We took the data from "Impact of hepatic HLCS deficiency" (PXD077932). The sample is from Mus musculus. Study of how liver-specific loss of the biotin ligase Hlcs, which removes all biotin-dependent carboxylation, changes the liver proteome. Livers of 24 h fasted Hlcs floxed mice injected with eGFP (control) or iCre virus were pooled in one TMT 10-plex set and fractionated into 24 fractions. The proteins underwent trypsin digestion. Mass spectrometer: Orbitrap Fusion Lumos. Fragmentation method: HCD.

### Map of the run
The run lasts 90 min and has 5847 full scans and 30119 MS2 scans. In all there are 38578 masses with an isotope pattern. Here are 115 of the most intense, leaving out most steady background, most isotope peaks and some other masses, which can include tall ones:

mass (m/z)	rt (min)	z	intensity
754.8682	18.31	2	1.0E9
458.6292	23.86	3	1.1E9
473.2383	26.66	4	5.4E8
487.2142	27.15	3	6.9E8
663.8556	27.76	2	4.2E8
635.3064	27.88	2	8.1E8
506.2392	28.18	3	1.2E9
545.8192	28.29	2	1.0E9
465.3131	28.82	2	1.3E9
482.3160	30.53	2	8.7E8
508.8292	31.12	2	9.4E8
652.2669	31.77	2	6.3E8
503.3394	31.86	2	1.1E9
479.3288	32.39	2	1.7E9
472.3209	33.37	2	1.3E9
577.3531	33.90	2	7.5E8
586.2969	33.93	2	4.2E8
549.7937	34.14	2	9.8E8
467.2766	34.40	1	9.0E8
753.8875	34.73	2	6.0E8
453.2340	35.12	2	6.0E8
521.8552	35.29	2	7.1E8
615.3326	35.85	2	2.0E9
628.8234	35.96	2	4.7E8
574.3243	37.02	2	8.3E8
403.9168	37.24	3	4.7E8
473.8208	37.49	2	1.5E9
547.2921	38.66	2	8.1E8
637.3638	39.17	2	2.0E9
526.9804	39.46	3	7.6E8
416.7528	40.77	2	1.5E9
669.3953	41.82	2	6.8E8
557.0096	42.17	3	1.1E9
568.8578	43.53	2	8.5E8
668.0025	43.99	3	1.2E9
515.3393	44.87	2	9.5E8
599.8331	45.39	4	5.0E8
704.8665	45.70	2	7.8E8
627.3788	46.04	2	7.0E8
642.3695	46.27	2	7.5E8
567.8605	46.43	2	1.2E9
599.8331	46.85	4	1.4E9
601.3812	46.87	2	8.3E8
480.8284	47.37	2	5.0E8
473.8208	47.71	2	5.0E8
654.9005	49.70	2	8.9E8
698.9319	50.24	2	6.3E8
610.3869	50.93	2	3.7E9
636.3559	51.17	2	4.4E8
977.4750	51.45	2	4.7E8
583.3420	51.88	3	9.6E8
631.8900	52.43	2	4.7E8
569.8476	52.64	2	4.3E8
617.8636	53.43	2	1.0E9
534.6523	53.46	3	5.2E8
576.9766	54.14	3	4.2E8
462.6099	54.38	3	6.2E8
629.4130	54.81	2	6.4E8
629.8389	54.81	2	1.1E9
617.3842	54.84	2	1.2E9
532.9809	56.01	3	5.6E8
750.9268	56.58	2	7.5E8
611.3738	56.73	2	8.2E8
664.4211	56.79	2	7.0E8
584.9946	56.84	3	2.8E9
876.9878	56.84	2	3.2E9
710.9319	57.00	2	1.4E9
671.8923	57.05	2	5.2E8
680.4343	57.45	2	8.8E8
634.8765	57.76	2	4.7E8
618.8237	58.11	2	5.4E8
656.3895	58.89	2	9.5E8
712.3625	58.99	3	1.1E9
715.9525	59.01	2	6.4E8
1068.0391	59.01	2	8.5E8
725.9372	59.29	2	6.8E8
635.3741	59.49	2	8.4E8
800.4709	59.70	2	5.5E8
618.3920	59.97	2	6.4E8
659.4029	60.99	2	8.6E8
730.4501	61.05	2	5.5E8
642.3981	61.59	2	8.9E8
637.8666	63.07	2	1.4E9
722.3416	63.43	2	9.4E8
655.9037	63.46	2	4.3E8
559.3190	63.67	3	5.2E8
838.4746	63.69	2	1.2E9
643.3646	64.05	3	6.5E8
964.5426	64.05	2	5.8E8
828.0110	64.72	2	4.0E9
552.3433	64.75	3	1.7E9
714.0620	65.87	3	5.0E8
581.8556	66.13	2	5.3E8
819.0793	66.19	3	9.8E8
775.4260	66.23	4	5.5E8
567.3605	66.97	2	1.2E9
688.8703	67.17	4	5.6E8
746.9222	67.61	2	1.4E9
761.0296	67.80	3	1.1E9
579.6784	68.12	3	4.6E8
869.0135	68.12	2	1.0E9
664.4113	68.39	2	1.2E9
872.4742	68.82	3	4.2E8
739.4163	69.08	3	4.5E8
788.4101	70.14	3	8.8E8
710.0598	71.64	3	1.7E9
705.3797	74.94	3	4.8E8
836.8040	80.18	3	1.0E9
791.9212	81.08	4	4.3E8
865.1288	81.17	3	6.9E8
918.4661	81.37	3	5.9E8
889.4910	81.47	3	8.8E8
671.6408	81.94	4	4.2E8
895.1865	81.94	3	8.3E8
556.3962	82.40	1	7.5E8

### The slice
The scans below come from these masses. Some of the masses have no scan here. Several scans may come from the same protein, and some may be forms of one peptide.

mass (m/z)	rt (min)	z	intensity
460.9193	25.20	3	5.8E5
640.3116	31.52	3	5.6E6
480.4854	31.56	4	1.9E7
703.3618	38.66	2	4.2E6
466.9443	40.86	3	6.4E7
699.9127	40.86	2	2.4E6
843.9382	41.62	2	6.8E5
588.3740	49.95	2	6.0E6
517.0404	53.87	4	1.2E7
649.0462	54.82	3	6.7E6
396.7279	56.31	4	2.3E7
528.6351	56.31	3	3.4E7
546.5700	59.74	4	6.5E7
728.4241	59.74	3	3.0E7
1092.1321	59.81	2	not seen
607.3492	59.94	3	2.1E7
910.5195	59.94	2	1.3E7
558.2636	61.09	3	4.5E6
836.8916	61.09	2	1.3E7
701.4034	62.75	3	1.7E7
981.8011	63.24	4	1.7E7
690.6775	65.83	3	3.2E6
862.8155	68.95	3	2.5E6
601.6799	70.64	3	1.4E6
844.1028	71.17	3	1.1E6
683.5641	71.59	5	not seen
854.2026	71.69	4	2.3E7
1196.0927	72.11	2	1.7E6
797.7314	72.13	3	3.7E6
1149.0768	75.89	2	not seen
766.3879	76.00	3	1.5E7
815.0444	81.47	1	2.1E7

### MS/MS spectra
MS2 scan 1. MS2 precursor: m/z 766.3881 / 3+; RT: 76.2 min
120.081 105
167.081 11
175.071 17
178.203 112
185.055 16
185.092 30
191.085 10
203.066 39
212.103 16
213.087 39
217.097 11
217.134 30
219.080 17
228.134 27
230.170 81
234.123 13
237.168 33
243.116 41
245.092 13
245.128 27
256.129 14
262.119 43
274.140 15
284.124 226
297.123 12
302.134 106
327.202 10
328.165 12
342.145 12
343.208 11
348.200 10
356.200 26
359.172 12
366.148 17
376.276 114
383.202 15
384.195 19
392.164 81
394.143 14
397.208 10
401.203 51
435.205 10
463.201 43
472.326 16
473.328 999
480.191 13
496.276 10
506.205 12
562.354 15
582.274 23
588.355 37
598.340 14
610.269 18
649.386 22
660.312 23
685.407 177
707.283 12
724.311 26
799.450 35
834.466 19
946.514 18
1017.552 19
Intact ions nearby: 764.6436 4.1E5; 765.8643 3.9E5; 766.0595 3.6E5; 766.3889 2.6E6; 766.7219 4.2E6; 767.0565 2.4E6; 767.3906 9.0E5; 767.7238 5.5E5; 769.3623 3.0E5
Peptide: DSVVLNFNPFM[Oxidation]AFNPDPK[TMT6plex]
Certainty: 95%
Annotation: 473.328 (y2), 284.124 (b3-H2O), 685.407 (y4), 376.276 (y1), 302.134 (b3), 120.081 (imm F), 230.170 (whole tag), 392.164 (int(PFM[Oxidation])), 401.203 (b4), 463.201 (int(PFM[Oxidation]A)), 262.119 (int(NF)), 213.087 (int(PD)), 203.066 (b2), 588.355 (y3), 799.450 (y5), 237.168 (y2 2+), 185.092 (int(PD-CO)), 217.134 (int(PF-CO)), 228.134 (int(LN)), 245.128 (int(PF)), 724.311 (int(PFM[Oxidation]AFN)), 1017.552 (y7), 610.269 (int(PFM[Oxidation]AF)), 946.514 (y6), 366.148 (int(FM[Oxidation]A)), 175.071 (a2), 219.080 (int(M[Oxidation]A)), 185.055 (b2-H2O), 212.103 (int(NP)), 274.140 (a3), 234.123 (int(NF-CO)), 480.191 (int(M[Oxidation]AFN)), 359.172 (int(FNP)), 506.205 (int(NPFM[Oxidation])), 343.208 (y4 2+), 496.276 (b5-H2O), 191.085 (int(M[Oxidation]A-CO)), 327.202 (int(VLN))

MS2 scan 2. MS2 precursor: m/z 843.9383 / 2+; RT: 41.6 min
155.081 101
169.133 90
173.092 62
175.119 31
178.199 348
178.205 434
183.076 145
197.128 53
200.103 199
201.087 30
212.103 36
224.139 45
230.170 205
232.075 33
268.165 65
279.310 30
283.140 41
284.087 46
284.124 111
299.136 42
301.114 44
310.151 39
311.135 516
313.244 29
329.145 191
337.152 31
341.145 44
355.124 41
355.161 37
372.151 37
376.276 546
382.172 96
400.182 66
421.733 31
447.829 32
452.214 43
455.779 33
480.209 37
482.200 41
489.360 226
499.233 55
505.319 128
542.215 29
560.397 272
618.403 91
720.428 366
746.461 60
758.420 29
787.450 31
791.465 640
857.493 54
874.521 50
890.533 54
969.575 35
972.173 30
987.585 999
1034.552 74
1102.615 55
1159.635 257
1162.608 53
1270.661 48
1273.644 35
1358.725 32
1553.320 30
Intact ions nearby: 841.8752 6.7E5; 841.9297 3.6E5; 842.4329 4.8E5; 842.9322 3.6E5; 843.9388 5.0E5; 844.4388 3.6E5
Peptide: EAQAQGDPVAC[Carbamidomethyl]AIK[TMT6plex]
Certainty: 99%
Annotation: 987.585 (y7), 791.465 (y5), 376.276 (y1), 311.135 (b3-H2O), 720.428 (y4), 560.397 (y3), 1159.635 (y9), 489.360 (y2), 230.170 (whole tag), 200.103 (int(AQ)), 329.145 (b3), 183.076 (b2-H2O), 382.172 (b4-H2O), 169.133 (int(PV-CO)), 400.182 (b4), 268.165 (int(PVA)), 173.092 (a2), 499.233 (int(PVAC[Carbamidomethyl]A)), 1102.615 (y8), 890.533 (y6), 197.128 (int(PV)), 1270.661 (y10-NH3), 301.114 (int(QGD)), 372.151 (int(AQGD)), 232.075 (int(AC[Carbamidomethyl])), 1358.725 (y11), 201.087 (b2)

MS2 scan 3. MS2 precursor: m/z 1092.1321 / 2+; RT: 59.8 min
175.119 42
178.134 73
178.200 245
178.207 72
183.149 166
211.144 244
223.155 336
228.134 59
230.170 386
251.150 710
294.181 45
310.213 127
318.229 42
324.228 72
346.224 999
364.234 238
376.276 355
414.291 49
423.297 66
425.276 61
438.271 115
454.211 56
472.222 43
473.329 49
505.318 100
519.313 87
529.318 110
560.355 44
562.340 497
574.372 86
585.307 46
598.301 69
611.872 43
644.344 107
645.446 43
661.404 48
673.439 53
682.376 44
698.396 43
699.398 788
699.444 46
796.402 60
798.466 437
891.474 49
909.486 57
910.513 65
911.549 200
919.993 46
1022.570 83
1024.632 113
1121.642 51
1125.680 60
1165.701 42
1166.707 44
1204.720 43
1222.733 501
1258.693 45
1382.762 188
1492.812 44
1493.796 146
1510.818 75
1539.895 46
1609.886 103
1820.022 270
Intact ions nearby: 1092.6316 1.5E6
Peptide: HLLPLVQC[Carbamidomethyl]PTLIVHGEK[TMT6plex]
Certainty: 99%
Annotation: 346.224 (b3-H2O), 699.398 (y4), 251.150 (b2), 1222.733 (y9), 562.340 (y3), 798.466 (y5), 230.170 (whole tag), 376.276 (y1), 223.155 (a2), 1820.022 (y14), 211.144 (int(LP)), 364.234 (b3), 911.549 (y6), 1382.762 (y10), 183.149 (int(LP-CO)), 1493.796 (y11-NH3), 310.213 (int(PLV)), 438.271 (int(PLVQ)), 1024.632 (y7), 1609.886 (y12), 505.318 (y2), 574.372 (b5), 1510.818 (y11), 324.228 (int(LLP)), 598.301 (int(PLVQC[Carbamidomethyl])), 423.297 (int(LPLV)), 910.513 (y14 2+), 425.276 (int(PTLI)), 1125.680 (y8), 228.134 (int(VQ)), 673.439 (b6), 661.404 (int(PTLIVH)), 682.376 (y4-NH3), 1492.812 (y11-H2O), 645.446 (a6), 472.222 (int(C[Carbamidomethyl]PTL)), 1204.720 (y9-H2O), 611.872 (y9 2+)

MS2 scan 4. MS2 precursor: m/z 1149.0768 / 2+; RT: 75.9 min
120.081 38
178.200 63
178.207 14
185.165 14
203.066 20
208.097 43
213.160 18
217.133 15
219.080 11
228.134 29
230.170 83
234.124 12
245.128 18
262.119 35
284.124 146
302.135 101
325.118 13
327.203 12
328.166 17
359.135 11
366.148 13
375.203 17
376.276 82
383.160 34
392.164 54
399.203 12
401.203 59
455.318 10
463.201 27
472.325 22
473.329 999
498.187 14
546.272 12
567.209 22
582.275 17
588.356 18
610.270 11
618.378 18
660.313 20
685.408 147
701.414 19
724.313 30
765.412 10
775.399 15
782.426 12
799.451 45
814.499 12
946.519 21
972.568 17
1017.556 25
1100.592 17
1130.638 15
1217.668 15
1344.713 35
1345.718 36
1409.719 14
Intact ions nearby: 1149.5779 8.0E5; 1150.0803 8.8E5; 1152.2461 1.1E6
Same neutral mass as scan 1, at another charge and at about the same time. Shared peaks include that scan's b4, y1, y2, y3, y4, y5, y6 and y7.
Peptide: DSVVLNFNPFM[Oxidation]AFNPDPK[TMT6plex]
Certainty: 98%
Annotation: 473.329 (y2), 685.408 (y4), 284.124 (b3-H2O), 302.135 (b3), 230.170 (whole tag), 376.276 (y1), 401.203 (b4), 392.164 (int(PFM[Oxidation])), 799.451 (y5), 120.081 (imm F), 1345.718 (y10-CH4SO 13C), 1344.713 (y10-CH4SO), 262.119 (int(NF)), 724.313 (int(PFM[Oxidation]AFN)), 228.134 (int(LN)), 463.201 (int(PFM[Oxidation]A)), 1017.556 (y7), 946.519 (y6), 203.066 (b2), 245.128 (int(PF)), 213.160 (int(VL)), 588.356 (y3), 375.203 (int(LNF)), 1100.592 (y8-CH4SO), 217.133 (int(PF-CO)), 775.399 (b7), 185.165 (int(VL-CO)), 366.148 (int(FM[Oxidation]A)), 327.203 (int(VLN)), 782.426 (y5-NH3), 234.124 (int(NF-CO)), 219.080 (int(M[Oxidation]A)), 610.270 (int(PFM[Oxidation]AF)), 455.318 (y2-H2O)

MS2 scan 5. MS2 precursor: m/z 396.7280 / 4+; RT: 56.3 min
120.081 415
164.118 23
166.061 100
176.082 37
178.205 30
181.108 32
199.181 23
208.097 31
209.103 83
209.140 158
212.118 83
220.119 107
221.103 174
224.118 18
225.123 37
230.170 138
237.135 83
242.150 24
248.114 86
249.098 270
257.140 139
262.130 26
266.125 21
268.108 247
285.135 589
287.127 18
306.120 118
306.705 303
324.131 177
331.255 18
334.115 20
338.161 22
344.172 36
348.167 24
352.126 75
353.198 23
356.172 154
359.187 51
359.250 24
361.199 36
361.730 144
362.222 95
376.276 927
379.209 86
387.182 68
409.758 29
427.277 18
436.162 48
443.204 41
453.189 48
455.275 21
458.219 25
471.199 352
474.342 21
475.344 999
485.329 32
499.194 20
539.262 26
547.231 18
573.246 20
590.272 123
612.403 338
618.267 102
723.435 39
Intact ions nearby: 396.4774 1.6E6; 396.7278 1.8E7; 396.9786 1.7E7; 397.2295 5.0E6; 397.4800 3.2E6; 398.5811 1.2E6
Peptide: FHADFLLQHVK[TMT6plex]
Certainty: 99%
Annotation: 475.344 (y2), 376.276 (y1), 285.135 (b2), 120.081 (imm F), 471.199 (b4), 612.403 (y3), 306.705 (y3 2+), 324.131 (int(HAD)), 209.140 (int(HV-CO)), 356.172 (b3), 257.140 (a2), 230.170 (whole tag), 590.272 (a5), 618.267 (b5), 362.222 (y4-NH3 2+), 379.209 (int(LQH)), 237.135 (int(HV)), 209.103 (int(HA)), 453.189 (b4-H2O), 443.204 (a4), 723.435 (y4-NH3), 181.108 (int(HA-CO)), 359.250 (y1-NH3), 242.150 (int(LQ)), 338.161 (b3-H2O), 266.125 (int(QH)), 427.277 (y5 2+)

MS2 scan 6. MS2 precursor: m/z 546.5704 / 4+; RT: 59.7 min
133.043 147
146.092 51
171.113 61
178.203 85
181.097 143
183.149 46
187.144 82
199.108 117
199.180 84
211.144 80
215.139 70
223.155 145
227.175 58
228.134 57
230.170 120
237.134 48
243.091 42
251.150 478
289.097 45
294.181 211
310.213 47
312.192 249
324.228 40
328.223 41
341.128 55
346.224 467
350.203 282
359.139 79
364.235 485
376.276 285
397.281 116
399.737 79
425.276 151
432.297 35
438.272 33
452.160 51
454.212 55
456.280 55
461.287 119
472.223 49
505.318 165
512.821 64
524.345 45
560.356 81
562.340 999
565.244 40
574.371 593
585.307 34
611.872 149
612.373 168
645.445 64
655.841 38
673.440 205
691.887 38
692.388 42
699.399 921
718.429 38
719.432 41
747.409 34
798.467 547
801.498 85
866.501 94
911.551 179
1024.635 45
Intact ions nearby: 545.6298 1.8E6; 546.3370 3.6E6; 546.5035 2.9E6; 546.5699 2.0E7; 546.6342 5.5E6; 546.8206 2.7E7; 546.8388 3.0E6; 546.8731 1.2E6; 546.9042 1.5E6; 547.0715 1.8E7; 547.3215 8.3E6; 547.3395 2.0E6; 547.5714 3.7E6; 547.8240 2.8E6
Same neutral mass as scan 3, in a different charge state and at about the same time. The peaks in common include scan 3's y1, y2, y3, y4, y5, y6, y7 and y9 2+.
Peptide: HLLPLVQC[Carbamidomethyl]PTLIVHGEK[TMT6plex]
Certainty: 99%
Annotation: 562.340 (y3), 699.399 (y4), 574.371 (b5), 798.467 (y5), 364.235 (b3), 251.150 (b2), 346.224 (b3-H2O), 376.276 (y1), 350.203 (y4 2+), 312.192 (int(PTL)), 294.181 (int(PTL-H2O)), 673.440 (b6), 911.551 (y6), 612.373 (y9 2+ 13C), 505.318 (y2), 425.276 (int(PTLI)), 611.872 (y9 2+), 133.043 (imm C(cam)), 223.155 (a2), 181.097 (int(PT-H2O)), 230.170 (whole tag), 461.287 (b4), 199.108 (int(PT)), 801.498 (b7), 199.180 (int(LL-CO)), 187.144 (int(TL-CO)), 211.144 (int(LP)), 359.139 (int(C[Carbamidomethyl]PT)), 399.737 (y5 2+), 215.139 (int(TL)), 512.821 (y7 2+), 645.445 (a6), 171.113 (int(PT-CO)), 227.175 (int(LL)), 228.134 (int(VQ)), 341.128 (int(C[Carbamidomethyl]PT-H2O)), 456.280 (y6 2+), 472.223 (int(C[Carbamidomethyl]PTL)), 237.134 (int(VH)), 310.213 (int(PLV)), 183.149 (int(LP-CO)), 289.097 (int(QC[Carbamidomethyl])), 524.345 (int(PTLIV)), 1024.635 (y7), 692.388 (y10 2+ 13C), 328.223 (int(TLI)), 324.228 (int(LLP)), 691.887 (y10 2+), 747.409 (y11-NH3 2+), 438.272 (int(PLVQ))

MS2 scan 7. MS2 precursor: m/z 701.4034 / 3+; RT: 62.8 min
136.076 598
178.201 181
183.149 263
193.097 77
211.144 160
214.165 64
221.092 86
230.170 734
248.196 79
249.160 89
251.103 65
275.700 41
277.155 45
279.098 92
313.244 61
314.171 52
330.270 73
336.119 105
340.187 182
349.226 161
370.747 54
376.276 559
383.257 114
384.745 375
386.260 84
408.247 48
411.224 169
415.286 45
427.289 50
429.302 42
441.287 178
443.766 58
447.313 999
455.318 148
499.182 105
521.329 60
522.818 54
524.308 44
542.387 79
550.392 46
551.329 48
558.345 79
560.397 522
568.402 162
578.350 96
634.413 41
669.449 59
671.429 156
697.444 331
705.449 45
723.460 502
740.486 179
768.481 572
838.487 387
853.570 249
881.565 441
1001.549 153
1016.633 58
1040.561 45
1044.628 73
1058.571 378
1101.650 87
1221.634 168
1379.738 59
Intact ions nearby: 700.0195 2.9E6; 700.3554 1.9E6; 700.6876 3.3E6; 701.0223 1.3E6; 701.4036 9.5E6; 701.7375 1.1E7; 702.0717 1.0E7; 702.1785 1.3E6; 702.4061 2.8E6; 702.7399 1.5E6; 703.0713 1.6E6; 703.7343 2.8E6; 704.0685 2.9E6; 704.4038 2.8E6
Peptide: K[TMT6plex]PLEALYGYDYLAK[TMT6plex]
Certainty: 75%
Alternatives: [TMT6plex]-KPLEALYGYDYLAK[TMT6plex] [20%]
Annotation, taking the likeliest candidate: 447.313 (y2), 230.170 (whole tag), 136.076 (imm Y), 768.481 (b5), 376.276 (y1), 560.397 (y3), 723.460 (y4), 881.565 (b6), 838.487 (y5), 1058.571 (y7), 384.745 (b5 2+), 697.444 (b4), 183.149 (int(PL-CO)), 853.570 (a6), 340.187 (int(PLE)), 740.486 (a5), 441.287 (b6 2+), 411.224 (int(PLEA)), 1221.634 (y8), 568.402 (b3), 349.226 (b4 2+), 211.144 (int(PL)), 1001.549 (y6), 455.318 (b2), 336.119 (int(GYD)), 499.182 (int(YGYD)), 279.098 (int(YD)), 249.160 (int(LY-CO)), 1101.650 (b8), 221.092 (int(YG)), 542.387 (y3-H2O), 193.097 (int(YG-CO)), 330.270 (a1), 1044.628 (b7), 251.103 (int(YD-CO)), 669.449 (a4), 1379.738 (b10), 1016.633 (a7), 522.818 (b7 2+), 314.171 (int(LEA)), 551.329 (b8 2+), 550.392 (b3-H2O), 277.155 (int(LY)), 705.449 (y4-H2O), 1040.561 (y7-H2O), 524.308 (int(PLEAL)), 429.302 (y2-H2O), 275.700 (b3-H2O 2+)

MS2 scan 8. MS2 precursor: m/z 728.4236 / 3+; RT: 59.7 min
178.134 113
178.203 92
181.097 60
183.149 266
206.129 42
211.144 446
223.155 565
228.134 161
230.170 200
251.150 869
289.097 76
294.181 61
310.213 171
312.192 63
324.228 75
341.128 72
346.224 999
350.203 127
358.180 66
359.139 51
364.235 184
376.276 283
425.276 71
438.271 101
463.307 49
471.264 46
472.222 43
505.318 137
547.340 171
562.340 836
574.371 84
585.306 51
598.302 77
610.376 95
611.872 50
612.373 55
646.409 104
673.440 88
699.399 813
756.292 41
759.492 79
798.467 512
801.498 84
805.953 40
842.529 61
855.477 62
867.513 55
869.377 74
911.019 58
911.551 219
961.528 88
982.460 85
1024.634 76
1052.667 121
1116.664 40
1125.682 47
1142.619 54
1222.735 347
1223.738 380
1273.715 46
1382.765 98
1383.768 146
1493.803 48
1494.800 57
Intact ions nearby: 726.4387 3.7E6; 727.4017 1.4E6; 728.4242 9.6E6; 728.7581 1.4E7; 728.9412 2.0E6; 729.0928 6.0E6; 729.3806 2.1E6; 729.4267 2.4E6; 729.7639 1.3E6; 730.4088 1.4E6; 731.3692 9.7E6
Same neutral mass as scan 3, in a different charge state and at about the same time. The peaks in common include scan 3's y4, y5, y6, y7, y8, y9, y9 2+ and y10.
Peptide: HLLPLVQC[Carbamidomethyl]PTLIVHGEK[TMT6plex]
Certainty: 99%
Annotation: 346.224 (b3-H2O), 251.150 (b2), 562.340 (y3), 699.399 (y4), 223.155 (a2), 798.467 (y5), 211.144 (int(LP)), 1223.738 (y9 13C), 1222.735 (y9), 376.276 (y1), 183.149 (int(LP-CO)), 911.551 (y6), 230.170 (whole tag), 364.235 (b3), 310.213 (int(PLV)), 228.134 (int(VQ)), 1383.768 (y10 13C), 505.318 (y2), 350.203 (y4 2+), 438.271 (int(PLVQ)), 1382.765 (y10), 673.440 (b6), 961.528 (b8), 574.371 (b5), 801.498 (b7), 598.302 (int(PLVQC[Carbamidomethyl])), 289.097 (int(QC[Carbamidomethyl])), 1024.634 (y7), 324.228 (int(LLP)), 341.128 (int(C[Carbamidomethyl]PT-H2O)), 425.276 (int(PTLI)), 312.192 (int(PTL)), 294.181 (int(PTL-H2O)), 1494.800 (y11-NH3 13C), 612.373 (y9 2+ 13C), 359.139 (int(C[Carbamidomethyl]PT)), 611.872 (y9 2+), 1493.803 (y11-NH3), 1125.682 (y8), 472.222 (int(C[Carbamidomethyl]PTL))

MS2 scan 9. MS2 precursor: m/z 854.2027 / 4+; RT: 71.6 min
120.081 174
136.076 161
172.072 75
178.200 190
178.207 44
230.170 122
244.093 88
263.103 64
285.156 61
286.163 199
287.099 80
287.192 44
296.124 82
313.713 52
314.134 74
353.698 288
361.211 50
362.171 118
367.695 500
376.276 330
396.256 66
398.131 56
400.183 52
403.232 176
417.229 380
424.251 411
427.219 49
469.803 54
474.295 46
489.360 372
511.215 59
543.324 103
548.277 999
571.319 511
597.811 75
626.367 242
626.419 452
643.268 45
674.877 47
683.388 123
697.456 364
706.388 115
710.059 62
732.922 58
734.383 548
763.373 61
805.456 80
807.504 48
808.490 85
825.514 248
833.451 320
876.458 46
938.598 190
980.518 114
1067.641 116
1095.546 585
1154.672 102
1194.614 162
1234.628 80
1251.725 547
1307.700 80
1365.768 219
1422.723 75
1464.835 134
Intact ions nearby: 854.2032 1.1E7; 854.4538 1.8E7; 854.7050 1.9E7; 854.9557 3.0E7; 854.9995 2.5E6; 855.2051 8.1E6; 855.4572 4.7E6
Peptide: [TMT6plex]-GHFYVFDVLDQDGNIVNPSEIQAHLK[TMT6plex]
Certainty: 99%
Annotation: 548.277 (b7 2+), 1095.546 (b7), 734.383 (b4), 1251.725 (y9), 571.319 (b3), 367.695 (b4 2+), 626.419 (y3), 424.251 (b2), 417.229 (b5 2+), 489.360 (y2), 697.456 (y4), 376.276 (y1), 833.451 (b5), 825.514 (y5), 626.367 (y9 2+), 1365.768 (y10), 286.163 (b3 2+), 938.598 (y6), 120.081 (imm F), 1194.614 (b8), 136.076 (imm Y), 1464.835 (y11), 683.388 (y10 2+), 230.170 (whole tag), 362.171 (int(VFD)), 1067.641 (y7), 706.388 (a4), 980.518 (b6), 543.324 (a3), 1154.672 (y8), 244.093 (int(DQ)), 808.490 (y5-NH3), 296.124 (int(PSE-H2O)), 1307.700 (b9), 287.099 (int(DGN)), 805.456 (a5), 1422.723 (b10), 172.072 (int(GN)), 597.811 (b8 2+), 314.134 (int(PSE)), 396.256 (a2), 263.103 (int(FD)), 285.156 (int(GNI)), 732.922 (y11 2+), 469.803 (y6 2+), 400.183 (int(DGNI)), 313.713 (y3 2+), 427.219 (int(PSEI)), 674.877 (y10-NH3 2+), 287.192 (b1)

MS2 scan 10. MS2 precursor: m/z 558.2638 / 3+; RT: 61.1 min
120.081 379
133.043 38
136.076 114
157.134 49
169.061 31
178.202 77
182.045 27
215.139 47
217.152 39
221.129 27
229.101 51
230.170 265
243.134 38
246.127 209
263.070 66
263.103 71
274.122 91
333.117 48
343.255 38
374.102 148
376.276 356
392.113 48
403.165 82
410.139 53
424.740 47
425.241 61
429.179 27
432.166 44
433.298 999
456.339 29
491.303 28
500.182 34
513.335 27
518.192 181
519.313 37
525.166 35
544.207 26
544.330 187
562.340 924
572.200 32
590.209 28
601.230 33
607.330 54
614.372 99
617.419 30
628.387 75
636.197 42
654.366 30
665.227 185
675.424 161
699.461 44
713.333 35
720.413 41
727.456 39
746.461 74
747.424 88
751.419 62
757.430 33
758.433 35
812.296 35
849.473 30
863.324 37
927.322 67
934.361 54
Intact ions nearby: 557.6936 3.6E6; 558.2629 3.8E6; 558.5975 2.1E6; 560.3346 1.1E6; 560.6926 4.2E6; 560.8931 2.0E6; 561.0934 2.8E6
Peptide: C[Carbamidomethyl]LEDM[Oxidation]FDALEGK[TMT6plex]
Certainty: 99%
Annotation: 433.298 (y2), 562.340 (y3), 120.081 (imm F), 376.276 (y1), 230.170 (whole tag), 246.127 (a2), 544.330 (y3-H2O), 665.227 (b5), 518.192 (b4), 675.424 (y4), 374.102 (int(EDM[Oxidation]-H2O)), 274.122 (b2), 403.165 (b3), 746.461 (y5), 263.103 (int(FD)), 927.322 (b7), 263.070 (int(DM[Oxidation])), 934.361 (b8-CH4SO), 410.139 (int(DM[Oxidation]F)), 392.113 (int(EDM[Oxidation])), 215.139 (int(LE-CO)), 217.152 (y2 2+), 243.134 (int(LE)), 133.043 (a1), 863.324 (b7-CH4SO), 812.296 (b6), 525.166 (int(DM[Oxidation]FD)), 500.182 (b4-H2O), 601.230 (b5-CH4SO)

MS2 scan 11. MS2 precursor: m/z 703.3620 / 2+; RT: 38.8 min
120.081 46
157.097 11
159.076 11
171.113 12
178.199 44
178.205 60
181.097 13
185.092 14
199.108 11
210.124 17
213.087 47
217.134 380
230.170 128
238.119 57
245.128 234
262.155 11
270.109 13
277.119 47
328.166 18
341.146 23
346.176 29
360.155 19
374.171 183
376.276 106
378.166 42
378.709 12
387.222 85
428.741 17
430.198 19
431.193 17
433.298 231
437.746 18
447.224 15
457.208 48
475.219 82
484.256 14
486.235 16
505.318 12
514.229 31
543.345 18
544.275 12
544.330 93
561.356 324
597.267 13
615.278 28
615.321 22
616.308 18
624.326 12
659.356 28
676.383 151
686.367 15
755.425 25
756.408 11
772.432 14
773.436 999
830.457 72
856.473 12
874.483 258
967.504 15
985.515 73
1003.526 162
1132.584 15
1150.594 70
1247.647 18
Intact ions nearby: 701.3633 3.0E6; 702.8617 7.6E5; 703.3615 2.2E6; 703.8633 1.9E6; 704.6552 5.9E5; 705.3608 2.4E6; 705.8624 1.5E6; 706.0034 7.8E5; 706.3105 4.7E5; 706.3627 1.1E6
Peptide: GTPFETPDQGK[TMT6plex]
Certainty: 99%
Annotation: 773.436 (y5), 217.134 (int(PF-CO)), 561.356 (y3), 874.483 (y6), 245.128 (int(PF)), 433.298 (y2), 374.171 (int(PFE)), 1003.526 (y7), 676.383 (y4), 230.170 (whole tag), 376.276 (y1), 544.330 (y3-NH3), 387.222 (y5 2+), 475.219 (int(TPFE)), 985.515 (y7-H2O), 1150.594 (y8), 238.119 (b3-H2O), 277.119 (int(FE)), 213.087 (int(PD)), 120.081 (imm F), 378.166 (int(FET)), 514.229 (b5-H2O), 346.176 (int(TPF)), 659.356 (y4-NH3), 615.278 (b6-H2O), 755.425 (y5-H2O), 341.146 (int(PDQ)), 615.321 (y9-H2O 2+), 360.155 (int(FET-H2O)), 1247.647 (y9), 543.345 (y3-H2O), 437.746 (y6 2+), 328.166 (int(TPF-H2O)), 428.741 (y6-H2O 2+), 1132.584 (y8-H2O), 185.092 (int(PD-CO)), 181.097 (int(TP-H2O)), 171.113 (int(TP-CO)), 624.326 (y9 2+), 856.473 (y6-H2O), 378.709 (y5-NH3 2+), 199.108 (int(TP)), 756.408 (y5-NH3), 159.076 (b2)

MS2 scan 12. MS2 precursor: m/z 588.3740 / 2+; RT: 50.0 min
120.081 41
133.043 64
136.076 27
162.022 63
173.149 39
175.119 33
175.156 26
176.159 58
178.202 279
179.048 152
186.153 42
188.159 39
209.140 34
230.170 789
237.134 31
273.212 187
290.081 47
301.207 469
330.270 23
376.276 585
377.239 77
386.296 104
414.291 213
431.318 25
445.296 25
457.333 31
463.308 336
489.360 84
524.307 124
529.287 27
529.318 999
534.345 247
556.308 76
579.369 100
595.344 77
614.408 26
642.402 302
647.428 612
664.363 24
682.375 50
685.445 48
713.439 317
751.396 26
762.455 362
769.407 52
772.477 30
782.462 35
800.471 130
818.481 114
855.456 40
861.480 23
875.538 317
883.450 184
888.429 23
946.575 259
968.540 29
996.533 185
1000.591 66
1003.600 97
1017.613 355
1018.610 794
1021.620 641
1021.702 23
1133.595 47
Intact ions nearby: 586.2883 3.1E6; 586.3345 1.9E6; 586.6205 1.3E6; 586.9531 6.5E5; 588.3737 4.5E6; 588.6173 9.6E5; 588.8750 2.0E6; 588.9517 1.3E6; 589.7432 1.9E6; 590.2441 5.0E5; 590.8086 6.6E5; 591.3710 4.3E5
Peptide: [TMT6plex]-AIDLASK[TMT6plex]
Certainty: 99%
Annotation: 529.318 (b3), 230.170 (whole tag), 647.428 (y4), 376.276 (y1), 301.207 (b1), 762.455 (y5), 463.308 (y2), 713.439 (b5), 875.538 (y6), 642.402 (b4), 534.345 (y3), 414.291 (b2), 273.212 (a1), 800.471 (b6), 386.296 (a2), 579.369 (precursor-H2O 2+), 685.445 (a5), 782.462 (b6-H2O), 772.477 (a6), 614.408 (a4), 445.296 (y2-H2O)

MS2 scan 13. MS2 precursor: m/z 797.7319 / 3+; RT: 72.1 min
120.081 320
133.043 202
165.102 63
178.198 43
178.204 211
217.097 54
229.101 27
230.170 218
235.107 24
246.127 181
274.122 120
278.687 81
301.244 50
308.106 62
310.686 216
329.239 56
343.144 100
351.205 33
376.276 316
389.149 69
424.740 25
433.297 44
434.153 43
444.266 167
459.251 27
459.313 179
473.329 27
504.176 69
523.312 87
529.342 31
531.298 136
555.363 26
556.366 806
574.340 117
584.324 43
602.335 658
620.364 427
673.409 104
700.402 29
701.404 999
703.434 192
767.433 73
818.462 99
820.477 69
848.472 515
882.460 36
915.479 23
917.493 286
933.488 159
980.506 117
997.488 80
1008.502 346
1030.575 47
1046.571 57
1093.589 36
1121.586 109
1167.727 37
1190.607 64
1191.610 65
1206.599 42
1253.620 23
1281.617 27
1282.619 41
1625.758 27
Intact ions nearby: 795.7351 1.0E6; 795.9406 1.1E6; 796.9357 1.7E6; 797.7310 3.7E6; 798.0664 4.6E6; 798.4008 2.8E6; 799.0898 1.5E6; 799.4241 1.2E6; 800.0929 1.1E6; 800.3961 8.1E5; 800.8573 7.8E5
Peptide: [TMT6plex]-VDSAVFC[Carbamidomethyl]LC[Carbamidomethyl]LDDFPM[Oxidation]K[TMT6plex]
Certainty: 99%
Annotation: 701.404 (b5), 556.366 (y3-CH4SO), 602.335 (b4), 848.472 (b6), 620.364 (y3), 1008.502 (b7), 120.081 (imm F), 376.276 (y1), 230.170 (whole tag), 310.686 (y3 2+), 133.043 (imm C(cam)), 703.434 (y4-CH4SO), 246.127 (int(C[Carbamidomethyl]L-CO)), 459.313 (y2-CH4SO), 444.266 (b2), 933.488 (y6-CH4SO), 531.298 (b3), 274.122 (int(C[Carbamidomethyl]L)), 574.340 (a4), 980.506 (a7), 1121.586 (b8), 673.409 (a5), 818.462 (y5-CH4SO), 523.312 (y2), 278.687 (y3-CH4SO 2+), 997.488 (y6), 767.433 (y4), 389.149 (int(C[Carbamidomethyl]LD)), 504.176 (int(C[Carbamidomethyl]LDD)), 820.477 (a6), 308.106 (int(FC[Carbamidomethyl])), 1046.571 (y7-CH4SO), 329.239 (b1), 301.244 (a1), 584.324 (b4-H2O), 434.153 (int(C[Carbamidomethyl]LC[Carbamidomethyl])), 1206.599 (y8-CH4SO), 1282.619 (b9 13C), 1093.589 (a8), 882.460 (y5), 1281.617 (b9), 1253.620 (a9)

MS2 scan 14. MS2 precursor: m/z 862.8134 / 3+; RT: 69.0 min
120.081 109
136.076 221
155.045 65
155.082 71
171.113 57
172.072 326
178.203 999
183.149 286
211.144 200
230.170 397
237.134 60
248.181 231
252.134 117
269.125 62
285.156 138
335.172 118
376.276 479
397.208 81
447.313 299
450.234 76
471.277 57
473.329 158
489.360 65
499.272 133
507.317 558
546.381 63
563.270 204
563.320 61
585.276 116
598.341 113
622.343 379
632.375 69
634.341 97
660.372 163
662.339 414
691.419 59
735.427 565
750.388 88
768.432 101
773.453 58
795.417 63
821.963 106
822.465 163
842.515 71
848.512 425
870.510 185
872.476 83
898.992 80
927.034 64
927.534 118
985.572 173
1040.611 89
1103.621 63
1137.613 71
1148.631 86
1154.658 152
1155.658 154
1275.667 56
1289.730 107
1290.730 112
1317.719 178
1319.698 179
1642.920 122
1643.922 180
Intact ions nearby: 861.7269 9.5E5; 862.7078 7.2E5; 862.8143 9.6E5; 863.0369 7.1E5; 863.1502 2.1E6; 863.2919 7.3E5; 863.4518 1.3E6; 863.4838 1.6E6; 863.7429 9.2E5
Peptide: GNLPPGPTPLPIIGNYHLIDMK[TMT6plex]
Certainty: 99%
Annotation: 735.427 (y4), 507.317 (y2), 376.276 (y1), 848.512 (y5), 230.170 (whole tag), 622.343 (y3), 172.072 (b2), 136.076 (imm Y), 1643.922 (y12 13C), 1319.698 (y9), 985.572 (y6), 822.465 (y12 2+ 13C), 1155.658 (b12 13C), 1154.658 (b12), 285.156 (b3), 1642.920 (y12), 927.534 (y14 2+ 13C), 252.134 (int(PPG)), 821.963 (y12 2+), 1148.631 (y7), 450.234 (int(PPGPT)), 155.045 (b2-NH3), 927.034 (y14 2+), 563.320 (int(PGPTPL))

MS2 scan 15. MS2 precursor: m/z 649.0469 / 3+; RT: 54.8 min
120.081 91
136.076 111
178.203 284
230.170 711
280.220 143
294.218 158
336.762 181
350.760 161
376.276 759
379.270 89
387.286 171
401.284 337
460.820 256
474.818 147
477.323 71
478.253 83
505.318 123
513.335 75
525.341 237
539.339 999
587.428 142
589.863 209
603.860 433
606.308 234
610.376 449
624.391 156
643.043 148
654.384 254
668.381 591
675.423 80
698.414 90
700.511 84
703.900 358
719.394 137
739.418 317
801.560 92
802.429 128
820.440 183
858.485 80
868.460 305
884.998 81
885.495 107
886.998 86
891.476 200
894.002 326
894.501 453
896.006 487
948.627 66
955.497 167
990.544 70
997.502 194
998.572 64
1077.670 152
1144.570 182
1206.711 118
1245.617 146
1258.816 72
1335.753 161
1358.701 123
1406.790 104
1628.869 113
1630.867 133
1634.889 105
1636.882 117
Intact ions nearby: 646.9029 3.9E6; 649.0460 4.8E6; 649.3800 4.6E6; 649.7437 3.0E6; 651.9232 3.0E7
Peptide: [TMT6plex]-K[TMT6plex]LTFEEEAYK[TMT6plex]
Certainty: 99%
Annotation: 539.339 (y2), 376.276 (y1), 230.170 (whole tag), 668.381 (b7 2+), 610.376 (y3), 603.860 (b6 2+), 703.900 (b8 2+), 401.284 (b3 2+), 739.418 (y4), 868.460 (y5), 997.502 (y6), 1144.570 (y7), 1335.753 (b7), 350.760 (b2 2+), 294.218 (b1 2+), 1077.670 (b5), 643.043 (precursor-H2O 3+), 474.818 (b4 2+), 1245.617 (y8), 587.428 (b1), 1358.701 (y9), 1206.711 (b6), 136.076 (imm Y), 1406.790 (b8), 801.560 (b3), 120.081 (imm F), 700.511 (b2), 948.627 (b4)

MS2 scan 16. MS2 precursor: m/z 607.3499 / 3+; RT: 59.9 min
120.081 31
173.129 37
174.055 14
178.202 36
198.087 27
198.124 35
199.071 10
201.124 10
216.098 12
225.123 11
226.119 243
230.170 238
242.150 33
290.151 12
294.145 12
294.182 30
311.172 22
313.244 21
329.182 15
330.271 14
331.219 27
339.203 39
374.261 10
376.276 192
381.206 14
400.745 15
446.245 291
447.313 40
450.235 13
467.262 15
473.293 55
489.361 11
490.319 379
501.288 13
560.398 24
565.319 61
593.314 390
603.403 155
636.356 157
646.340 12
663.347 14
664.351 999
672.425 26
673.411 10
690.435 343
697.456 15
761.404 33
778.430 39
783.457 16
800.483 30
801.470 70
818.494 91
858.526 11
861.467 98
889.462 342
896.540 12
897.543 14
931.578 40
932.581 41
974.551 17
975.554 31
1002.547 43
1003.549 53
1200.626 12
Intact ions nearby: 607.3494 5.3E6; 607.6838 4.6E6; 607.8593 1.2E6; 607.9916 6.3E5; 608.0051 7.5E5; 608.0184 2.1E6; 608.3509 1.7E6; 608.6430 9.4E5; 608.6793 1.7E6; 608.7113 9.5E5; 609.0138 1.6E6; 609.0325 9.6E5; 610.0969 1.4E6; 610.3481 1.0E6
Peptide: [TMT6plex]-TDFAPQLQSLNK[TMT6plex]
Certainty: 99%
Annotation: 664.351 (b4), 593.314 (b3), 490.319 (y2), 690.435 (y4), 889.462 (b6), 446.245 (b2), 226.119 (int(PQ)), 230.170 (whole tag), 376.276 (y1), 636.356 (a4), 603.403 (y3), 861.467 (a6), 818.494 (y5), 801.470 (y5-NH3), 565.319 (a3), 473.293 (y2-NH3), 1003.549 (b7 13C), 1002.547 (b7), 932.581 (y6 13C), 931.578 (y6), 339.203 (int(PQL)), 173.129 (int(SL-CO)), 198.124 (int(PQ-CO)), 242.150 (int(QL)), 761.404 (b5), 120.081 (imm F), 800.483 (y5-H2O), 198.087 (int(QS-H2O)), 331.219 (b1), 672.425 (y4-H2O), 311.172 (int(LQS-H2O)), 974.551 (a7), 467.262 (int(PQLQ)), 329.182 (int(LQS)), 400.745 (y5-H2O 2+), 216.098 (int(QS)), 646.340 (b4-H2O), 201.124 (int(SL)), 673.411 (y4-NH3)

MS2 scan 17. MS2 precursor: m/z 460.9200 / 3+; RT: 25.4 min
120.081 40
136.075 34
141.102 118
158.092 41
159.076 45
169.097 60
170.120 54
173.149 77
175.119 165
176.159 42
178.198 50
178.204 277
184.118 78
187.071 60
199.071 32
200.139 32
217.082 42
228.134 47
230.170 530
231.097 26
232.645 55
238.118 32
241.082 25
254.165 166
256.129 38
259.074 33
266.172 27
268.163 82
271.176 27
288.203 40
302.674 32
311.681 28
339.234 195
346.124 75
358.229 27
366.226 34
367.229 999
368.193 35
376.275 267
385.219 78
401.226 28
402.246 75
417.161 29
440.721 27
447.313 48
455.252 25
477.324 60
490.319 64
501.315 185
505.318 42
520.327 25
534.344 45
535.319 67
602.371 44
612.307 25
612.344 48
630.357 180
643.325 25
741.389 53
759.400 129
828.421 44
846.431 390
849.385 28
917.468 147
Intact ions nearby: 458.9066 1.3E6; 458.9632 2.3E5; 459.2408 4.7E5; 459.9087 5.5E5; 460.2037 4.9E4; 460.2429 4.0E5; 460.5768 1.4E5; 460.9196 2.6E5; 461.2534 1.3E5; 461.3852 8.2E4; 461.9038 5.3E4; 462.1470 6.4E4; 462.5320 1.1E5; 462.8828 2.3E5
Peptide: [TMT6plex]-HPASEEVNLR
Certainty: 99%
Annotation: 367.229 (b1), 230.170 (whole tag), 846.431 (y7), 339.234 (a1), 501.315 (y4), 630.357 (y5), 175.119 (y1), 917.468 (y8), 759.400 (y6), 141.102 (int(PA-CO)), 268.163 (b3 2+), 385.219 (y3-NH3), 184.118 (b1 2+), 402.246 (y3), 346.124 (int(SEE)), 535.319 (b3), 169.097 (int(PA)), 232.645 (b2 2+), 741.389 (y6-H2O), 612.344 (y5-H2O), 228.134 (int(NL)), 159.076 (int(AS)), 828.421 (y7-H2O), 217.082 (int(SE)), 158.092 (y1-NH3), 288.203 (y2), 256.129 (int(PAS)), 238.118 (int(PAS-H2O)), 302.674 (b4-H2O 2+), 199.071 (int(SE-H2O)), 200.139 (int(NL-CO)), 417.161 (int(ASEE)), 311.681 (b4 2+), 440.721 (b6 2+), 271.176 (y2-NH3)

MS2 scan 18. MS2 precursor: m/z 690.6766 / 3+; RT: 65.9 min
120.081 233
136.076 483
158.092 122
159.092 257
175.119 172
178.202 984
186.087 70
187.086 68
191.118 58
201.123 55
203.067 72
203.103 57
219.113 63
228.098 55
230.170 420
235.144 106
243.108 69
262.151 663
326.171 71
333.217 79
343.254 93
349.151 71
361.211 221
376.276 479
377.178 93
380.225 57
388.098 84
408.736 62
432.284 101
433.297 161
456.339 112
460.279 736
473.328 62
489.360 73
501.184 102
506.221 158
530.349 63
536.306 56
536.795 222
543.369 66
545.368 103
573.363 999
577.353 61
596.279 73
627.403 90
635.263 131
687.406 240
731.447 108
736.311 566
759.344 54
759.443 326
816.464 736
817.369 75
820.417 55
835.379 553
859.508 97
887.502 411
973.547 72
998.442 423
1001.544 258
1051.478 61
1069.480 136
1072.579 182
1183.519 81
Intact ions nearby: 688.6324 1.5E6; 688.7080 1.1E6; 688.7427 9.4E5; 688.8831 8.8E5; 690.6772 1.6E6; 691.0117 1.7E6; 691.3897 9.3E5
Peptide: [TMT6plex]-MVIWGANAYVTEEDSR
Certainty: 99%
Annotation: 573.363 (b3), 460.279 (b2), 816.464 (b5), 262.151 (y2), 736.311 (y6), 835.379 (y7), 136.076 (imm Y), 998.442 (y8), 230.170 (whole tag), 887.502 (b6), 759.443 (b4), 1001.544 (b7), 159.092 (imm W), 361.211 (b1), 1072.579 (b8), 175.119 (y1), 506.221 (y4), 1069.480 (y9), 635.263 (y5), 158.092 (y1-NH3), 731.447 (a4), 545.368 (a3), 432.284 (a2), 859.508 (a6), 377.178 (y3), 1183.519 (y10), 333.217 (a1), 817.369 (y7-H2O), 973.547 (a7), 203.067 (int(DS)), 349.151 (int(NAY)), 186.087 (int(AN)), 243.108 (int(GAN)), 1051.478 (y9-H2O), 201.123 (int(VT))

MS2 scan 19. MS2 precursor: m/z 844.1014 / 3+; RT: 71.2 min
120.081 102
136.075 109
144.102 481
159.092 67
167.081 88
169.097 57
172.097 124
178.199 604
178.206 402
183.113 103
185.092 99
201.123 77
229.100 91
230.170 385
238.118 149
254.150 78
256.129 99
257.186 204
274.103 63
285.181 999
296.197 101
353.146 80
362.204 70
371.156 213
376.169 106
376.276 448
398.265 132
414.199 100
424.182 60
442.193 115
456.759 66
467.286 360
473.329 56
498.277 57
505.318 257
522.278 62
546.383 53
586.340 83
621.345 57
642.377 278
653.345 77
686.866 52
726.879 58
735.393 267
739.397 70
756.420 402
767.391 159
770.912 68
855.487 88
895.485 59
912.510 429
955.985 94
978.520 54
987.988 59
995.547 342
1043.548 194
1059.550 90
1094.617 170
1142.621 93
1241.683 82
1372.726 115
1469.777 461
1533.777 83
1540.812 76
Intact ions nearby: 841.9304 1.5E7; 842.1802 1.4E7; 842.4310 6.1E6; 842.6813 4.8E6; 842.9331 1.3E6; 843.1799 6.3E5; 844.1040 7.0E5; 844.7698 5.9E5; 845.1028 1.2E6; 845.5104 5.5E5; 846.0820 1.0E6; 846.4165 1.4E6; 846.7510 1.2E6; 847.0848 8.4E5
Peptide: no peptide assigned

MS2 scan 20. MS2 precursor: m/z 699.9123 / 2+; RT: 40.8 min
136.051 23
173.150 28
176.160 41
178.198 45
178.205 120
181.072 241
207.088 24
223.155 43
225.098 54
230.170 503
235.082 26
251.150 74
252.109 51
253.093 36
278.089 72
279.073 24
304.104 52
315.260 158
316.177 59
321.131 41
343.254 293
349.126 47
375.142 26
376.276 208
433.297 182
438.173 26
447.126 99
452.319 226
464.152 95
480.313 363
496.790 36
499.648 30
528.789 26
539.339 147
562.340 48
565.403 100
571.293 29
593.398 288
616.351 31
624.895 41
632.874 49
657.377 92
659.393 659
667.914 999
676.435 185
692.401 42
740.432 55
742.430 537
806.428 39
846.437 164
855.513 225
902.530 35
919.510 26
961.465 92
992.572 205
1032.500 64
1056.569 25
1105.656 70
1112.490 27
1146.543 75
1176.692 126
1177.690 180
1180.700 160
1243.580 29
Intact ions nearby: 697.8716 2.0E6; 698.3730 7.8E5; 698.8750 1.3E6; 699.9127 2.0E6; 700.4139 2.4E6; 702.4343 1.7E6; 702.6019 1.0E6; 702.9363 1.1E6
Peptide: [TMT6plex]-LHLM[Oxidation]PEGK[TMT6plex]
Certainty: 99%
Annotation: 667.914 (precursor-CH4SO 2+), 659.393 (y4), 742.430 (y5-CH4SO), 230.170 (whole tag), 480.313 (b2), 343.254 (b1), 593.398 (b3), 452.319 (a2), 855.513 (y6-CH4SO), 376.276 (y1), 992.572 (y7-CH4SO), 676.435 (b4-CH4SO), 433.297 (y2), 315.260 (a1), 565.403 (a3), 740.432 (b4), 562.340 (y3), 806.428 (y5), 496.790 (y7-CH4SO 2+), 902.530 (b6-CH4SO), 528.789 (y7 2+), 919.510 (y6), 1056.569 (y7)

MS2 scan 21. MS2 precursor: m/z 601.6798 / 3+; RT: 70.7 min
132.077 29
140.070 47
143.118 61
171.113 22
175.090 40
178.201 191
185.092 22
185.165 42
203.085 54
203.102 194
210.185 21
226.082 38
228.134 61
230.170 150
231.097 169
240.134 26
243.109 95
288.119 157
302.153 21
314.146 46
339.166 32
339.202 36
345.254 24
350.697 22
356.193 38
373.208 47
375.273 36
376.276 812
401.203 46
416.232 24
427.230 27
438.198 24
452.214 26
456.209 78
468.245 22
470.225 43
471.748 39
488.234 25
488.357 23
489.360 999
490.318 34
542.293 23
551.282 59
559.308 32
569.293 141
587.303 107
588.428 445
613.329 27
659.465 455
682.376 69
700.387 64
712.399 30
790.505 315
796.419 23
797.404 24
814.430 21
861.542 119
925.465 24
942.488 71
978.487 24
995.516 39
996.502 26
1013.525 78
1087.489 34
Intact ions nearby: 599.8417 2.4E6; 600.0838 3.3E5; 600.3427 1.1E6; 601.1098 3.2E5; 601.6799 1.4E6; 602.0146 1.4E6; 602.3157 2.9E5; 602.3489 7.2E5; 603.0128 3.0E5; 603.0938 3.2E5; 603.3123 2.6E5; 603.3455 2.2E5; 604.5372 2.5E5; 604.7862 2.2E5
Peptide: TEGLSVLNQAMAVIK[TMT6plex]
Certainty: 99%
Annotation: 489.360 (y2), 376.276 (y1), 659.465 (y4), 588.428 (y3), 790.505 (y5), 203.102 (a2), 231.097 (b2), 288.119 (b3), 230.170 (whole tag), 569.293 (b6-H2O), 861.542 (y6), 587.303 (b6), 243.109 (int(NQ)), 1013.525 (b10), 942.488 (b9), 682.376 (b7-H2O), 700.387 (b7), 228.134 (int(LN)), 143.118 (int(GL-CO)), 203.085 (int(AM)), 373.208 (a4), 401.203 (b4), 314.146 (int(NQA)), 470.225 (b5-H2O), 175.090 (int(AM-CO)), 995.516 (b10-H2O), 356.193 (int(LNQ)), 559.308 (a6), 427.230 (int(LNQA)), 996.502 (b10-NH3), 488.234 (b5), 925.465 (b9-NH3), 797.404 (b8-NH3), 796.419 (b8-H2O), 171.113 (int(GL)), 302.153 (int(MAV)), 814.430 (b8)

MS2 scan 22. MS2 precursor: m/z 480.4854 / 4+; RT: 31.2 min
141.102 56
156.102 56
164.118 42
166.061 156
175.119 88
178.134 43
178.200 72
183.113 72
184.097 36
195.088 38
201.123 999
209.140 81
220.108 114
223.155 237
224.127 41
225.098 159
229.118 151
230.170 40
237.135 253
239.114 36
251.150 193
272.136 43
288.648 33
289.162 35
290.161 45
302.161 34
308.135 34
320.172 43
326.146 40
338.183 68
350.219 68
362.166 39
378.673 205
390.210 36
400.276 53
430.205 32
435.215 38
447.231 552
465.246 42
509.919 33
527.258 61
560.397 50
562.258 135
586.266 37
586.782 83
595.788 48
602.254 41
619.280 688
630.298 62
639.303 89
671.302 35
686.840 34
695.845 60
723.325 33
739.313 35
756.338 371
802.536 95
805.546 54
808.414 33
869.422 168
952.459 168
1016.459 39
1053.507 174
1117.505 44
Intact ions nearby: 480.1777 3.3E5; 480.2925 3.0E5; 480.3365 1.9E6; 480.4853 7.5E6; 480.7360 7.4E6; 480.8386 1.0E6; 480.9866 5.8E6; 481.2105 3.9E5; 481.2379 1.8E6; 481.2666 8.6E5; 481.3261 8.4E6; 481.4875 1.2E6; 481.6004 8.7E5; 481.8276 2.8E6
Peptide: DLVHLSHTM[Oxidation]LHGDGTNR
Certainty: 99%
Annotation: 201.123 (a2), 619.280 (y6), 447.231 (y4), 756.338 (y7), 237.135 (int(VH)), 223.155 (int(HL-CO)), 378.673 (y7 2+), 251.150 (int(HL)), 1053.507 (y10-CH4SO), 952.459 (y9-CH4SO), 869.422 (y8), 225.098 (int(SH)), 229.118 (b2), 562.258 (y5), 639.303 (y12-CH4SO 2+), 175.119 (y1), 209.140 (int(VH-CO)), 338.183 (int(HLS)), 350.219 (int(LVH)), 1117.505 (y10), 320.172 (int(HLS-H2O)), 272.136 (y2-NH3), 465.246 (b4), 602.254 (y6-NH3), 326.146 (int(SHT)), 1016.459 (y9), 435.215 (y8 2+), 195.088 (int(HG)), 239.114 (int(HT)), 390.210 (y3), 739.313 (y7-NH3), 289.162 (y2), 671.302 (y12 2+), 308.135 (int(SHT-H2O)), 430.205 (y4-NH3)

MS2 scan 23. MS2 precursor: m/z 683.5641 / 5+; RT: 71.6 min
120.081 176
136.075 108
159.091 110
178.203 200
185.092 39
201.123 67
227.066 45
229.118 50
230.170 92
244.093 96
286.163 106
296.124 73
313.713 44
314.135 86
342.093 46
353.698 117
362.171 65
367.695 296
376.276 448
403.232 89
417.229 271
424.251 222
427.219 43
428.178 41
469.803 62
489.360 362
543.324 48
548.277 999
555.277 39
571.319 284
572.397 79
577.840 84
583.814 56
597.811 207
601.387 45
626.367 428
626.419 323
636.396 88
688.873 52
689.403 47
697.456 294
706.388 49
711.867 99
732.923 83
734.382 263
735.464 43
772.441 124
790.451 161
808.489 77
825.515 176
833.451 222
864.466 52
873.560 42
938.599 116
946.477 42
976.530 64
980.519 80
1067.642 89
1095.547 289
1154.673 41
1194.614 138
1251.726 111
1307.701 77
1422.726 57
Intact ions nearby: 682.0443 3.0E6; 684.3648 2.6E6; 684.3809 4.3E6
Same neutral mass as scan 9, in a different charge state and at about the same time. The peaks in common include that scan's y5, y6, y6 2+, y7, y8, y9, y9 2+ and y11 2+.
Peptide: [TMT6plex]-GHFYVFDVLDQDGNIVNPSEIQAHLK[TMT6plex]
Certainty: 99%
Annotation: 548.277 (b7 2+), 376.276 (y1), 626.367 (y9 2+), 489.360 (y2), 626.419 (y3), 367.695 (b4 2+), 697.456 (y4), 1095.547 (b7), 571.319 (b3), 417.229 (b5 2+), 734.382 (b4), 833.451 (b5), 424.251 (b2), 597.811 (b8 2+), 120.081 (imm F), 825.515 (y5), 1194.614 (b8), 938.599 (y6), 1251.726 (y9), 136.075 (imm Y), 286.163 (b3 2+), 711.867 (b10 2+), 244.093 (int(DQ)), 230.170 (whole tag), 1067.642 (y7), 314.135 (int(PSE)), 577.840 (y8 2+), 732.923 (y11 2+), 980.519 (b6), 808.489 (y5-NH3), 1307.701 (b9), 296.124 (int(PSE-H2O)), 201.123 (int(LD-CO)), 362.171 (int(VFD)), 469.803 (y6 2+), 1422.726 (b10), 229.118 (int(LD)), 706.388 (a4), 543.324 (a3), 313.713 (y3 2+), 427.219 (int(PSEI)), 1154.673 (y8), 428.178 (int(NPSE)), 555.277 (int(PSEIQ)), 185.092 (int(PS))

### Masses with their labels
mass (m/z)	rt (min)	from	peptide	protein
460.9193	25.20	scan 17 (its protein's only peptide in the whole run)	[TMT6plex]-HPASEEVNLR	Parp4 (rests on one peptide)
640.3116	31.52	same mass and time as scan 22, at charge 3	DLVHLSHTM[Oxidation]LHGDGTNR	Cpt2
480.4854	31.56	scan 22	DLVHLSHTM[Oxidation]LHGDGTNR	Cpt2
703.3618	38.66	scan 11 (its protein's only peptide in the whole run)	GTPFETPDQGK[TMT6plex]	Ormdl3 (or a close relative) (rests on one peptide)
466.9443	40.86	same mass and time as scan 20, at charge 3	[TMT6plex]-LHLM[Oxidation]PEGK[TMT6plex]	Bphl
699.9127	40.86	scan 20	[TMT6plex]-LHLM[Oxidation]PEGK[TMT6plex]	Bphl
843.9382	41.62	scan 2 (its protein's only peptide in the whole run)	EAQAQGDPVAC[Carbamidomethyl]AIK[TMT6plex]	Nemf (rests on one peptide)
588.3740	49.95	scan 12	[TMT6plex]-AIDLASK[TMT6plex]	Vps4b
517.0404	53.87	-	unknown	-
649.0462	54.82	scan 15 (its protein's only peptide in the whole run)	[TMT6plex]-K[TMT6plex]LTFEEEAYK[TMT6plex]	Htatip2 (rests on one peptide)
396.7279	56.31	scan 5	FHADFLLQHVK[TMT6plex]	Bphl
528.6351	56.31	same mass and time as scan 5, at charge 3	FHADFLLQHVK[TMT6plex]	Bphl
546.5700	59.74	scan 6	HLLPLVQC[Carbamidomethyl]PTLIVHGEK[TMT6plex]	Bphl
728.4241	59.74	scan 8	HLLPLVQC[Carbamidomethyl]PTLIVHGEK[TMT6plex]	Bphl
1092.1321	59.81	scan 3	HLLPLVQC[Carbamidomethyl]PTLIVHGEK[TMT6plex]	Bphl
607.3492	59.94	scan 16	[TMT6plex]-TDFAPQLQSLNK[TMT6plex]	Bphl
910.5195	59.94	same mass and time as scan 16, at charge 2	[TMT6plex]-TDFAPQLQSLNK[TMT6plex]	Bphl
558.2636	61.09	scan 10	C[Carbamidomethyl]LEDM[Oxidation]FDALEGK[TMT6plex]	Cpt2
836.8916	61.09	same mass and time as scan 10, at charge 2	C[Carbamidomethyl]LEDM[Oxidation]FDALEGK[TMT6plex]	Cpt2
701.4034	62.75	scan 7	K[TMT6plex]PLEALYGYDYLAK[TMT6plex] (site uncertain)	Bphl
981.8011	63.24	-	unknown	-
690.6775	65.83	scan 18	[TMT6plex]-MVIWGANAYVTEEDSR	Bphl
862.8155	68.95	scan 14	GNLPPGPTPLPIIGNYHLIDMK[TMT6plex]	Cyp2c67
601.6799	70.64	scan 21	TEGLSVLNQAMAVIK[TMT6plex]	Eif2s1
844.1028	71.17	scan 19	unknown	-
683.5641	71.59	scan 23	[TMT6plex]-GHFYVFDVLDQDGNIVNPSEIQAHLK[TMT6plex]	Cpt2
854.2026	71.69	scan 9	[TMT6plex]-GHFYVFDVLDQDGNIVNPSEIQAHLK[TMT6plex]	Cpt2
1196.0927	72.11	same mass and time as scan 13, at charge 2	[TMT6plex]-VDSAVFC[Carbamidomethyl]LC[Carbamidomethyl]LDDFPM[Oxidation]K[TMT6plex]	Cpt2
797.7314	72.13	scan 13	[TMT6plex]-VDSAVFC[Carbamidomethyl]LC[Carbamidomethyl]LDDFPM[Oxidation]K[TMT6plex]	Cpt2
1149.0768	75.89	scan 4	DSVVLNFNPFM[Oxidation]AFNPDPK[TMT6plex]	Cpt2
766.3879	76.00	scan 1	DSVVLNFNPFM[Oxidation]AFNPDPK[TMT6plex]	Cpt2
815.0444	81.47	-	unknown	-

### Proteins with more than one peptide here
- Scans 1, 4, 9, 10, 13, 22 and 23: 5 peptides of Carnitine O-palmitoyltransferase 2, mitochondrial (Cpt2, P52825). These scans cover residues 125-142, 249-274, 318-350 and 643-654 of its 658 residues.
- Scans 3, 5, 6, 7, 8, 16, 18 and 20: 6 peptides of Serine hydrolase BPHL (Bphl, Q8R164). These scans cover residues 75-86, 159-174, 191-204, 227-243, 250-260 and 264-271 of its 291 residues.